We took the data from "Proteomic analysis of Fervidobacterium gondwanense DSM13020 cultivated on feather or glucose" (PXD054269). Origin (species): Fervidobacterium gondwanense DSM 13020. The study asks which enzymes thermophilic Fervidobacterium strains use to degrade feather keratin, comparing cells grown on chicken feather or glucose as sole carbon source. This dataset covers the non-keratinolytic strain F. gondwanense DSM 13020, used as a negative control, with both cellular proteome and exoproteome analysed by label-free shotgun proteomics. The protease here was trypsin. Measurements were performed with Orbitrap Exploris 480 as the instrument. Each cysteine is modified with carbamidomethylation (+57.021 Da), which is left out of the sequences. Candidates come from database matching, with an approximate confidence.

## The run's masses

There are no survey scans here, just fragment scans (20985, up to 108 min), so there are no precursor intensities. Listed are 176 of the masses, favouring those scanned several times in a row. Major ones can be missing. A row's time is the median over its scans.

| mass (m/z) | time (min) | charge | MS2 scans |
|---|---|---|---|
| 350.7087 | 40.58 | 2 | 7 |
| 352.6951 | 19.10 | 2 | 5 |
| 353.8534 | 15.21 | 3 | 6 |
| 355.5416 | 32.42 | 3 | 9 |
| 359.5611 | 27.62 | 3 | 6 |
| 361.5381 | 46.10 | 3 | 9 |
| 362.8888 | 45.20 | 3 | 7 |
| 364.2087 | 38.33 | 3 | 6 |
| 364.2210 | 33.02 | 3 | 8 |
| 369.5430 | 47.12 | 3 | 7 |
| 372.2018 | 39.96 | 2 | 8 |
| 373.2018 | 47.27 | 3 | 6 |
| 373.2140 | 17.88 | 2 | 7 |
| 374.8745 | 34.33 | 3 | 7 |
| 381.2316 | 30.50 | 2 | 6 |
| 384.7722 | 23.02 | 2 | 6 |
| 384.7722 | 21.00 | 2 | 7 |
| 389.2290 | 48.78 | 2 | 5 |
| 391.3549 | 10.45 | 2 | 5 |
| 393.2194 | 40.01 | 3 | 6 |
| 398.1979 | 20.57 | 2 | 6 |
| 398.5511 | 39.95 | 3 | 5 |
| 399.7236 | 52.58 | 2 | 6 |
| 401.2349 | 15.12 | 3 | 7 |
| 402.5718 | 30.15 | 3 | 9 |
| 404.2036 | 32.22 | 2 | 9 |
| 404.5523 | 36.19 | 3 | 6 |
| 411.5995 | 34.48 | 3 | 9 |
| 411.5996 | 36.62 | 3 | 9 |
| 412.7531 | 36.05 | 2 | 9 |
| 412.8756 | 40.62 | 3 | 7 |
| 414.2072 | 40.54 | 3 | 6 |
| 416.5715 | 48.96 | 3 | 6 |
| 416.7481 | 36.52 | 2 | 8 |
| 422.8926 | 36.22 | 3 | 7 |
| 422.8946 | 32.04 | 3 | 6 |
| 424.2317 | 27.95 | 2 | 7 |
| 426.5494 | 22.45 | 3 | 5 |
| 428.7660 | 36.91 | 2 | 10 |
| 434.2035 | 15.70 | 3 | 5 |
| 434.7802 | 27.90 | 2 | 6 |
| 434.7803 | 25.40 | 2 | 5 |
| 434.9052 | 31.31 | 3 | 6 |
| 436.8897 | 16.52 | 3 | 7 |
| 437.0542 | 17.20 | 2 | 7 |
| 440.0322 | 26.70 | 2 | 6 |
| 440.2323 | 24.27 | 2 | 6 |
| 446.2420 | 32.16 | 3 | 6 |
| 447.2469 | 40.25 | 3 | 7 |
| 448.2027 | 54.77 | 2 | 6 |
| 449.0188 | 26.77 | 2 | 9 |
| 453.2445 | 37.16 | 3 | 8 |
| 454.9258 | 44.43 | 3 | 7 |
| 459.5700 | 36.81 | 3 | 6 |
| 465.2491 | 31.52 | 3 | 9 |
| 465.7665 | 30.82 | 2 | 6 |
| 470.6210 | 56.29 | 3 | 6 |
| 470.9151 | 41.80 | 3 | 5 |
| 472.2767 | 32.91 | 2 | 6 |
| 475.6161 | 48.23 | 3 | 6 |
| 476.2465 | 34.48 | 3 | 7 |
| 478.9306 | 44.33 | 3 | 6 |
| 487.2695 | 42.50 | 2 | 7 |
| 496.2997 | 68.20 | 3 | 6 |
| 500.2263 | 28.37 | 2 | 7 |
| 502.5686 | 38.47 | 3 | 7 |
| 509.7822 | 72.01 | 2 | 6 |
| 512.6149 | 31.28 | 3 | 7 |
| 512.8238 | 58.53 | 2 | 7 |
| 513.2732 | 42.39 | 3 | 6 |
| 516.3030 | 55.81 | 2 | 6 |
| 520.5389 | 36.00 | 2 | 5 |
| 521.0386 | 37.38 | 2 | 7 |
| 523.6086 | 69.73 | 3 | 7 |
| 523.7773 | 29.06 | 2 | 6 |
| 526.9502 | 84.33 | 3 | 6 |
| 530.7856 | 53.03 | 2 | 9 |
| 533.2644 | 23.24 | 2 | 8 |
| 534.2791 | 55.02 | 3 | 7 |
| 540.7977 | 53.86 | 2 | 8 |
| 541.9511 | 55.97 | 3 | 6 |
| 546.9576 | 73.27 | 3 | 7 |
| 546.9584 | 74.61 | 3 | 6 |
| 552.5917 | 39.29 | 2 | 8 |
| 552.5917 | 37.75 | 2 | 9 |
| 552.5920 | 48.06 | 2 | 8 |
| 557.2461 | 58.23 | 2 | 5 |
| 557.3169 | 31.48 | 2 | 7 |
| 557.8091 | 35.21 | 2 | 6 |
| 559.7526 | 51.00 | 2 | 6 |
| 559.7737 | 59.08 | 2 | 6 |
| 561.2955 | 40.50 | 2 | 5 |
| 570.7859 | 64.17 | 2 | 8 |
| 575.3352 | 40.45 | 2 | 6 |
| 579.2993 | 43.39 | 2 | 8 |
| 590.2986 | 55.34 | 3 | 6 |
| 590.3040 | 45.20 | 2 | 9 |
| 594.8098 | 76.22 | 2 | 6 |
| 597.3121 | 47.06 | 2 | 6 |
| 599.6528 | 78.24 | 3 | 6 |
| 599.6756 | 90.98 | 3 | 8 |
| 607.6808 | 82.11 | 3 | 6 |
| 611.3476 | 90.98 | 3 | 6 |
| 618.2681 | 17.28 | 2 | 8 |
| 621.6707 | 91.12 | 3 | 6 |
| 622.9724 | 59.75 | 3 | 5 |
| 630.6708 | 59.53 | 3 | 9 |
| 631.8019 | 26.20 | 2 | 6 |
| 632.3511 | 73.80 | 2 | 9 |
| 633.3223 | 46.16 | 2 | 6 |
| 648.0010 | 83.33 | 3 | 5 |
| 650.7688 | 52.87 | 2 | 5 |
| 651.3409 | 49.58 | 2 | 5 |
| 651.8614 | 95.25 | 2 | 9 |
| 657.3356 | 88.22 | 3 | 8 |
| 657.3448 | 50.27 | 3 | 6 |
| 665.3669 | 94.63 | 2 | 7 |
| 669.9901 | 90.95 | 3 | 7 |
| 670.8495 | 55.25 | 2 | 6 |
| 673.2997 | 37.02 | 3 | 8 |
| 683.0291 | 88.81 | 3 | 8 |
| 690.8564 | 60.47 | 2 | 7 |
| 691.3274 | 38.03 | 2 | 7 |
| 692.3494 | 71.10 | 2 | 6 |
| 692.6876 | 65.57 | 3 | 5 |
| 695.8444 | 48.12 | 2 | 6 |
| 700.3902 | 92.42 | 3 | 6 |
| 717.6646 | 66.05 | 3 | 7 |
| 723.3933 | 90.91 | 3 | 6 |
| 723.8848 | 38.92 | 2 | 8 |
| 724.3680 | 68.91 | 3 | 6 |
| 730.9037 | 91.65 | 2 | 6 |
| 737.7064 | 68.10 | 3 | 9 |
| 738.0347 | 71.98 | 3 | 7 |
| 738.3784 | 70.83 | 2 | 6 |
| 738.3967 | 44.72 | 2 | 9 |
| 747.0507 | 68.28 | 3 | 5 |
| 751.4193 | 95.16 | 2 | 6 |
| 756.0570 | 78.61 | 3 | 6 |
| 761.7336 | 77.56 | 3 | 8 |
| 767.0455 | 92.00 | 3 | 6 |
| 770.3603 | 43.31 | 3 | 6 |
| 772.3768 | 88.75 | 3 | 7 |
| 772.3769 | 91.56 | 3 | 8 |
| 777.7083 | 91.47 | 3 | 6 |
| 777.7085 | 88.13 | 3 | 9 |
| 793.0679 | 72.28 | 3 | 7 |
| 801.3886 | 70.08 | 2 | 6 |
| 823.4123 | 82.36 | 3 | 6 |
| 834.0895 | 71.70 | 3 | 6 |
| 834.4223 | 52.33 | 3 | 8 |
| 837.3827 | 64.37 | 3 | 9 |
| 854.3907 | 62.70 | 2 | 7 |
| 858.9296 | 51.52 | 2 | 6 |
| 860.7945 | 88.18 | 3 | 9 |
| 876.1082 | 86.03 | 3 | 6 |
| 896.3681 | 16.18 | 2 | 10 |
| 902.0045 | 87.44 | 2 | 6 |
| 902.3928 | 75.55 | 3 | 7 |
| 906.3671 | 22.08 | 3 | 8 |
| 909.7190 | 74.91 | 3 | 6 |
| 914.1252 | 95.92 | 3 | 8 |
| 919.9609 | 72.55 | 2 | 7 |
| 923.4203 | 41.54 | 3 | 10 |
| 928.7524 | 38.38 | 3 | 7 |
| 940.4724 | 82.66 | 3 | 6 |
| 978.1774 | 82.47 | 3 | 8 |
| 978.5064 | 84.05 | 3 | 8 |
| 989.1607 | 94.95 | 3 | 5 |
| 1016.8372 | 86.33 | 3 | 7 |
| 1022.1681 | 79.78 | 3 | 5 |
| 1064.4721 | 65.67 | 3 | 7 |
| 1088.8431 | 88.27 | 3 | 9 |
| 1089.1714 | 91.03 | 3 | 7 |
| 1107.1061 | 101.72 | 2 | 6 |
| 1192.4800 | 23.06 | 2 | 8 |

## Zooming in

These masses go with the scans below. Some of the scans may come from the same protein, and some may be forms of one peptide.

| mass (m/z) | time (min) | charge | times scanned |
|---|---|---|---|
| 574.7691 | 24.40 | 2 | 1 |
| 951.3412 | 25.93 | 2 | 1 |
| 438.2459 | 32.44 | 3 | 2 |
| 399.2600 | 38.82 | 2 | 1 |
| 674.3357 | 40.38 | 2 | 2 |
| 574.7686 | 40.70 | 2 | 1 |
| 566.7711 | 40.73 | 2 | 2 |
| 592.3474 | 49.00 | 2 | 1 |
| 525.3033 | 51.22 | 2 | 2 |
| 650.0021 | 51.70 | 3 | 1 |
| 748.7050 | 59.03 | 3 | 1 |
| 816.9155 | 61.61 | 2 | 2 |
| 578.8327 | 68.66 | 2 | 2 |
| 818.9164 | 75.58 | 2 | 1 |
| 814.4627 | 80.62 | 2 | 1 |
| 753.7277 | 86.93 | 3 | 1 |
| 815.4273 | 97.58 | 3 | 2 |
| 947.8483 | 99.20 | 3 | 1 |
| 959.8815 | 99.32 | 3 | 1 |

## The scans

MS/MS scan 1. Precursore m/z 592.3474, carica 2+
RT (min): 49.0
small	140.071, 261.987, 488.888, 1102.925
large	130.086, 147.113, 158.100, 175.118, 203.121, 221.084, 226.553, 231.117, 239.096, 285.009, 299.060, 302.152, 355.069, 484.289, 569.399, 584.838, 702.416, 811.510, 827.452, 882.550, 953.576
Best match: MVAAGANPILVK
Posterior probability: 90%
Competing matches: none in contention
From: Chaperonin GroEL (groEL, A0A1M7RV09)
Ions assigned: 130.086 (y1-NH3); 147.113 (y1); 203.121 (a2); 231.117 (b2); 302.152 (b3); 569.399 (y5); 811.510 (y8); 882.550 (y9); 953.576 (y10)

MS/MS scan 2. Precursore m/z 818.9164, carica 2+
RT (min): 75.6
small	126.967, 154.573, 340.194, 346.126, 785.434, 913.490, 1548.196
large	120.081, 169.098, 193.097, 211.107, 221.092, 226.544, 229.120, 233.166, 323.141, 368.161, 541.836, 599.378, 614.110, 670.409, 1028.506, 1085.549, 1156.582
Best match: GYFIAGDGADAPELIK
Posterior probability: 99%
Competing matches: none in contention
From: 4-hydroxy-3-methylbut-2-enyl diphosphate reductase (SAMN02745226_01631, A0A1M7T773)
Ions assigned: 120.081 (imm F); 169.098 (internal-AP); 193.097 (a2); 221.092 (b2); 368.161 (b3); 599.378 (y5); 670.409 (y6); 785.434 (y7); 913.490 (y9); 1028.506 (y10); 1085.549 (y11); 1156.582 (y12)

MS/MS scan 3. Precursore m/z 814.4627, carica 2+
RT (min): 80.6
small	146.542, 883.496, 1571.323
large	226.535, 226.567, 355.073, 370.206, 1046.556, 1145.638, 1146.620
Best match: LGAQIVYNALEAPIR
Posterior probability: 90%
Competing matches: none in contention
From: Chaperonin GroEL (groEL, A0A1M7RV09)
Ions assigned: 370.206 (b4); 883.496 (y8); 1046.556 (y9); 1145.638 (y10)

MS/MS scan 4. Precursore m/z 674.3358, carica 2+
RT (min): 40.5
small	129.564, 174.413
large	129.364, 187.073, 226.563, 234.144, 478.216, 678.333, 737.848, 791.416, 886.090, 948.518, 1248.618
Best match: VGEDGVITVEDSK
Posterior probability: 90%
Competing matches: none in contention
From: Chaperonin GroEL (groEL, A0A1M7RV09)
Ions assigned: 234.144 (y2); 478.216 (y4); 678.333 (y6); 791.416 (y7)

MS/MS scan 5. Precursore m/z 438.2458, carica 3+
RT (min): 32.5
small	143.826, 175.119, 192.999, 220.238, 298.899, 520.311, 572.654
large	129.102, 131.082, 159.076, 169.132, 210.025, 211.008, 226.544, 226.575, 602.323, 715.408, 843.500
Best match: SADPVKINEAIR
Posterior probability: 99%
Competing matches: none in contention
From: 4-hydroxy-3-methylbut-2-enyl diphosphate reductase (SAMN02745226_01631, A0A1M7T773)
Ions assigned: 131.082 (a2); 159.076 (b2); 175.119 (y1); 520.311 (y9++); 602.323 (y5); 715.408 (y6); 843.500 (y7)

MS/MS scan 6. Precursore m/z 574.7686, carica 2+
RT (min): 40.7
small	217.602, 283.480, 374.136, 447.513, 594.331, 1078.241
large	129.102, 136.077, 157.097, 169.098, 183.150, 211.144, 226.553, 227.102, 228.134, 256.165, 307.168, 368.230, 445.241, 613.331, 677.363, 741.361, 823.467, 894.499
Best match: KPAAPEM(+15.99)PEY
Posterior probability: 90%
Competing matches: none in contention
From: Chaperonin GroEL (groEL, A0A1M7RV09)
Ions assigned: 136.077 (imm Y); 368.230 (b4); 594.331 (b6); 677.363 (b7-CH4SO); 741.361 (b7)
Probably co-isolated: VGVAPLPAGPSGK [z=2] - 157.097 (b2); 256.165 (b3); 445.241 (y5); 613.331 (y7); 823.467 (y9); 894.499 (y10)

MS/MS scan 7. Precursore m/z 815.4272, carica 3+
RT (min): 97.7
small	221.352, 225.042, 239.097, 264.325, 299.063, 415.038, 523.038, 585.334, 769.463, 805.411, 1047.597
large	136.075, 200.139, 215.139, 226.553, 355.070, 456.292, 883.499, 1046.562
Best match: ELSDDEKLGAQIVYNALEAPIR
Posterior probability: 60%
Competing matches: none in contention
From: Chaperonin GroEL (groEL, A0A1M7RV09), if the peptide is right
Ions assigned: 136.075 (imm Y); 215.139 (a2); 456.292 (y4); 585.334 (y5); 769.463 (y7); 883.499 (y8); 1046.562 (y9)

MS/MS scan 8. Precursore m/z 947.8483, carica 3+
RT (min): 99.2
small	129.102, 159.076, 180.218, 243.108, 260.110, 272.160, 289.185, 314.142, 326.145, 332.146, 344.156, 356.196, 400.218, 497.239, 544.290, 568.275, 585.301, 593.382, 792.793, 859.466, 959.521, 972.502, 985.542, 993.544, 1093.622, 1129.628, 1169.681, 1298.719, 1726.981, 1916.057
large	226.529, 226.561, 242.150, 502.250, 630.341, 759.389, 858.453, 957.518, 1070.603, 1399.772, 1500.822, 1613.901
Best match: SALQNAASIAGMLLTTEVLVVEKPEEK
Posterior probability: 99%
Competing matches: none in contention
From: Chaperonin GroEL (groEL, A0A1M7RV09)
Ions assigned: 129.102 (y1-H2O); 159.076 (b2); 242.150 (internal-LQ); 243.108 (internal-QN); 272.160 (b3); 332.146 (internal-TTE); 344.156 (internal-NAAS); 400.218 (b4); 497.239 (b5-NH3); 502.250 (y4); 568.275 (b6-NH3); 585.301 (b6); 630.341 (y5); 759.389 (y6); 858.453 (y7); 957.518 (y8); 993.544 (y18++); 1070.603 (y9); 1093.622 (y20++); 1169.681 (y10); 1298.719 (y11); 1399.772 (y12); 1500.822 (y13); 1613.901 (y14); 1726.981 (y15)

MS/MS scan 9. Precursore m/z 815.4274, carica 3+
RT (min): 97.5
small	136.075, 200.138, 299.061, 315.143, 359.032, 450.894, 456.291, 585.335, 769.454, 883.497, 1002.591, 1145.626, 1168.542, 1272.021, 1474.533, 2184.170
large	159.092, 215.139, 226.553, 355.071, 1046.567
Relative to scan 3, this peptide measures about 816.35 Da heavier. The peaks in common include scan 3's y8, y9 and y10.
Best match: ELSDDEKLGAQIVYNALEAPIR
Posterior probability: 90%
Competing matches: none in contention
From: Chaperonin GroEL (groEL, A0A1M7RV09)
Ions assigned: 136.075 (imm Y); 215.139 (a2); 456.291 (y4); 585.335 (y5); 769.454 (y7); 883.497 (y8); 1046.567 (y9); 1145.626 (y10); 1168.542 (b11-H2O)

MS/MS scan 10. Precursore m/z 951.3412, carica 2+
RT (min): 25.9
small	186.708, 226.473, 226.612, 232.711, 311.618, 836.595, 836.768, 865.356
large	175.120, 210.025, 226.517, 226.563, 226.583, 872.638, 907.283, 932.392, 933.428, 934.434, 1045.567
Best match: no confident match

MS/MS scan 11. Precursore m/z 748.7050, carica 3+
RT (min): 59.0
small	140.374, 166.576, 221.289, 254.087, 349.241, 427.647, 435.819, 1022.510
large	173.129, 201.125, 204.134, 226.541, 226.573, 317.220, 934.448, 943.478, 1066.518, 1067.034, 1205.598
Best match: LSSTDDIAHVASISANSEEIGK
Posterior probability: 60%
Competing matches: none in contention
From: Chaperonin GroEL (groEL, A0A1M7RV09), if the peptide is right
Ions assigned: 173.129 (a2); 201.125 (b2); 204.134 (y2); 317.220 (y3); 934.448 (y9); 1022.510 (y20++); 1205.598 (y12)

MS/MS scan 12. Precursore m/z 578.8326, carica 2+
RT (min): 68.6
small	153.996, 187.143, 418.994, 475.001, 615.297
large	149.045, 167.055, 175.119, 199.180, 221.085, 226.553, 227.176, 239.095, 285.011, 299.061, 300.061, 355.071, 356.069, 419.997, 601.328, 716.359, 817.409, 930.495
Best match: LLLTDPITDR
Posterior probability: 99%
Competing matches: none in contention
From: Iron-hydrogenase subunit beta (SAMN02745226_00747, A0A1M7SCM6)
Ions assigned: 175.119 (y1); 199.180 (a2); 227.176 (b2); 601.328 (y5); 716.359 (y6); 817.409 (y7); 930.495 (y8)

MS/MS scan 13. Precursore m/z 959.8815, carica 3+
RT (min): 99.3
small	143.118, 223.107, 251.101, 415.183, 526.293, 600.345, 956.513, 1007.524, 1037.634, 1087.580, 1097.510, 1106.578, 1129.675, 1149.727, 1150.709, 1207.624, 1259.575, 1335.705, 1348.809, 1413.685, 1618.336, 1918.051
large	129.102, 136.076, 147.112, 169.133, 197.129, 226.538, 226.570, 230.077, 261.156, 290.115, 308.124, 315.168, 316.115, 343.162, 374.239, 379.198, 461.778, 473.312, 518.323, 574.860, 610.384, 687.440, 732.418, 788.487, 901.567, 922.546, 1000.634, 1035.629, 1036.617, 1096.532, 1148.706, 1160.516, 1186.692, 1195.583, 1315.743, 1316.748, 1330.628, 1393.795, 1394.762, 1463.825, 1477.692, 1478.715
Best match: VAQTGRPLVIIAEDVEGEVLTTLVLNK
Posterior probability: 99%
Competing matches: none in contention
From: Chaperonin GroEL (groEL, A0A1M7RV09)
Ions assigned: 129.102 (y1-H2O); 143.118 (a2); 147.112 (y1); 261.156 (y2); 316.115 (internal-AED); 374.239 (y3); 415.183 (internal-AEDV); 461.778 (b9++); 473.312 (y4); 518.323 (b10++); 574.860 (b11++); 610.384 (b12++); 687.440 (y6); 732.418 (b14++); 788.487 (y7); 901.567 (y8); 922.546 (b9); 1000.634 (y9); 1035.629 (b10); 1087.580 (b21-NH3++); 1129.675 (y10); 1148.706 (b11); 1186.692 (y11); 1315.743 (y12); 1316.748 (y12 isotope); 1348.809 (b13); 1463.825 (b14)
Probably co-isolated: DGGIVFAVGFMMTDALM(+15.99)K [z=2] - 230.077 (b3); 343.162 (b4); 1160.516 (y10); 1259.575 (y11); 1477.692 (y13)

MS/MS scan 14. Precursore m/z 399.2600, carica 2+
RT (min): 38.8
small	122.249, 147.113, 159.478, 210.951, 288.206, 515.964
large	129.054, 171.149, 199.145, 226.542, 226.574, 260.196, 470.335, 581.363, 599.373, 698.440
Best match: VVEPLLK
Posterior probability: 99%
Competing matches: none in contention
From: Chaperonin GroEL (groEL, A0A1M7RV09)
Ions assigned: 147.113 (y1); 171.149 (a2); 199.145 (b2); 260.196 (y2); 470.335 (y4); 581.363 (y5-H2O); 599.373 (y5); 698.440 (y6)

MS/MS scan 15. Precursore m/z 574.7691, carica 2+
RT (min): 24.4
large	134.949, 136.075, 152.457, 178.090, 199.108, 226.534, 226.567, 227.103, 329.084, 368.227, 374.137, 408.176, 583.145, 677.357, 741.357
Best match: KPAAPEM(+15.99)PEY
Posterior probability: 60%
Competing matches: none in contention
From: Chaperonin GroEL (groEL, A0A1M7RV09), if the peptide is right
Ions assigned: 136.075 (imm Y); 368.227 (b4); 408.176 (y3); 677.357 (b7-CH4SO); 741.357 (b7)

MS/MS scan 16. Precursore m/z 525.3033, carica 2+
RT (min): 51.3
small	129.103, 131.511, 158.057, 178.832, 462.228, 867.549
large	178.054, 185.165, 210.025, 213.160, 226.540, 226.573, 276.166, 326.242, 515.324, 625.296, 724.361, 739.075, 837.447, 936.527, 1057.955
Best match: IVLVYADTR
Posterior probability: 99%
Competing matches: none in contention
From: 4-hydroxy-3-methylbut-2-enyl diphosphate reductase (SAMN02745226_01631, A0A1M7T773)
Ions assigned: 185.165 (a2); 213.160 (b2); 276.166 (y2); 326.242 (b3); 462.228 (y4); 625.296 (y5); 724.361 (y6); 837.447 (y7); 936.527 (y8)

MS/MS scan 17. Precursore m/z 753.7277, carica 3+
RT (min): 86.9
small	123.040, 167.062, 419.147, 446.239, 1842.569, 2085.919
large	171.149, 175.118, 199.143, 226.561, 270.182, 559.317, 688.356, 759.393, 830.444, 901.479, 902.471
Best match: VVAVIGEIASSNSMAAAEIAEAR
Posterior probability: 90%
Competing matches: none in contention
From: 4-hydroxy-3-methylbut-2-enyl diphosphate reductase (SAMN02745226_01631, A0A1M7T773)
Ions assigned: 171.149 (a2); 175.118 (y1); 199.143 (b2); 270.182 (b3); 446.239 (y4); 559.317 (y5); 688.356 (y6); 759.393 (y7); 830.444 (y8); 901.479 (y9)

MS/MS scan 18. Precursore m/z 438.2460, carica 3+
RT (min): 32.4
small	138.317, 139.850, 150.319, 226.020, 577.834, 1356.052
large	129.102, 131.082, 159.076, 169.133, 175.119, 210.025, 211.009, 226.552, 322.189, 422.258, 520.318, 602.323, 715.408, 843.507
Same precursor as scan 5 and at about the same time. The peaks in common include scan 5's b2, y1, y5, y6, y7 and y9++.
Best match: SADPVKINEAIR
Posterior probability: 99%
Competing matches: none in contention
From: 4-hydroxy-3-methylbut-2-enyl diphosphate reductase (SAMN02745226_01631, A0A1M7T773)
Ions assigned: 131.082 (a2); 159.076 (b2); 175.119 (y1); 422.258 (y7++); 520.318 (y9++); 577.834 (y10++); 602.323 (y5); 715.408 (y6); 843.507 (y7)

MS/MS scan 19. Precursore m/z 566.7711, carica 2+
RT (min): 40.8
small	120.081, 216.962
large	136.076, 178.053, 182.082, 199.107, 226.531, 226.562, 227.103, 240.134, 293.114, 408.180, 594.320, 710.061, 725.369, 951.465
Best match: KPAAPEMPEY
Posterior probability: 90%
Competing matches: none in contention
From: Chaperonin GroEL (groEL, A0A1M7RV09)
Ions assigned: 136.076 (imm Y); 182.082 (y1); 240.134 (internal-PAA); 293.114 (y2-H2O); 408.180 (y3); 594.320 (b6); 725.369 (b7); 951.465 (b9)

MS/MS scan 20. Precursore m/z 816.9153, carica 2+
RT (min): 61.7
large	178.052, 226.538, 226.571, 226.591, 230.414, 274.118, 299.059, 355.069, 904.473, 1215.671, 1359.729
Best match: SWGSPTITNDGVSIAK
Posterior probability: 60%
Competing matches: none in contention
From: Chaperonin GroEL (groEL, A0A1M7RV09), if the peptide is right
Ions assigned: 274.118 (b2); 904.473 (y9); 1215.671 (y12); 1359.729 (y14)

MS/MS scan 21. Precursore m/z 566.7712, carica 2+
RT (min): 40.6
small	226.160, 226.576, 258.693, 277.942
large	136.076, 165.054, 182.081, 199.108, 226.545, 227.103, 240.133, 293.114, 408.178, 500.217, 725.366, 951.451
Same precursor as scan 19 and at about the same time. The peaks in common include scan 19's b7, b9, y1 and y3.
Best match: KPAAPEMPEY
Posterior probability: 60%
Competing matches: none in contention
From: Chaperonin GroEL (groEL, A0A1M7RV09), if the peptide is right
Ions assigned: 136.076 (imm Y); 182.081 (y1); 240.133 (internal-PAA); 293.114 (y2-H2O); 408.178 (y3); 725.366 (b7); 951.451 (b9)

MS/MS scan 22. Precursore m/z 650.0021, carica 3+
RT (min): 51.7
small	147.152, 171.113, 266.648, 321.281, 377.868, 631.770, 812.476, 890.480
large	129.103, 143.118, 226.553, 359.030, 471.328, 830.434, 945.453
Best match: GLDFKVETIDDDEPVKK
Posterior probability: 90%
Competing matches: none in contention
From: Iron-hydrogenase subunit beta (SAMN02745226_00747, A0A1M7SCM6)
Ions assigned: 129.103 (y1-H2O); 143.118 (a2); 171.113 (b2); 471.328 (y4); 830.434 (y7); 945.453 (y8)

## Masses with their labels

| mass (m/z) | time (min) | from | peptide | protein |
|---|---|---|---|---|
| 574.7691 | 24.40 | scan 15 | KPAAPEM(+15.99)PEY (uncertain) | groEL, if the peptide is right |
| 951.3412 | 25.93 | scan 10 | unknown | - |
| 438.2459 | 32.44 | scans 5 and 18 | SADPVKINEAIR | 4-hydroxy-3-methylbut-2-enyl diphosphate reductase (A0A1M7T773) |
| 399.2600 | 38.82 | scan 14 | VVEPLLK | groEL |
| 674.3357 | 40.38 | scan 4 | VGEDGVITVEDSK | groEL |
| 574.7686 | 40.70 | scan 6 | KPAAPEM(+15.99)PEY | groEL |
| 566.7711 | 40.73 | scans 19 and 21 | KPAAPEMPEY | groEL |
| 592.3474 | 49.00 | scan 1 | MVAAGANPILVK | groEL |
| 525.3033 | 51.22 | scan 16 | IVLVYADTR | 4-hydroxy-3-methylbut-2-enyl diphosphate reductase (A0A1M7T773) |
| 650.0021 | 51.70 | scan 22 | GLDFKVETIDDDEPVKK | Iron-hydrogenase subunit beta (A0A1M7SCM6) |
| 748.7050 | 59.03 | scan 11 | LSSTDDIAHVASISANSEEIGK (uncertain) | groEL, if the peptide is right |
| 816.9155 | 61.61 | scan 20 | SWGSPTITNDGVSIAK (uncertain) | groEL, if the peptide is right |
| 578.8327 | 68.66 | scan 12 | LLLTDPITDR | Iron-hydrogenase subunit beta (A0A1M7SCM6) |
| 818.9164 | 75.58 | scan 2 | GYFIAGDGADAPELIK | 4-hydroxy-3-methylbut-2-enyl diphosphate reductase (A0A1M7T773) |
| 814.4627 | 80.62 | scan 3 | LGAQIVYNALEAPIR | groEL |
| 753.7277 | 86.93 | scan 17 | VVAVIGEIASSNSMAAAEIAEAR | 4-hydroxy-3-methylbut-2-enyl diphosphate reductase (A0A1M7T773) |
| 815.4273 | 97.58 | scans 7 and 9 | ELSDDEKLGAQIVYNALEAPIR | groEL |
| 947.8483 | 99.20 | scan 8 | SALQNAASIAGMLLTTEVLVVEKPEEK | groEL |
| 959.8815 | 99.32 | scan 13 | VAQTGRPLVIIAEDVEGEVLTTLVLNK | groEL |

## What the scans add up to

- Scans 1, 3, 4, 6, 8, 9, 13, 14 and 19: 8 peptides of Chaperonin GroEL (groEL, A0A1M7RV09). These scans cover residues 105-116, 167-179, 238-264, 423-451 and 502-538 of its 538 residues. Scans 7, 11, 15, 20 and 21 may belong here too.
- Scans 2, 5, 16, 17 and 18: 4 peptides of 4-hydroxy-3-methylbut-2-enyl diphosphate reductase (SAMN02745226_01631, A0A1M7T773). These scans cover residues 58-66, 85-107, 235-250 and 313-324 of its 370 residues.
- Scans 12 and 22: 2 peptides of Iron-hydrogenase subunit beta (SAMN02745226_00747, A0A1M7SCM6). These scans cover residues 65-81 and 128-137 of its 633 residues.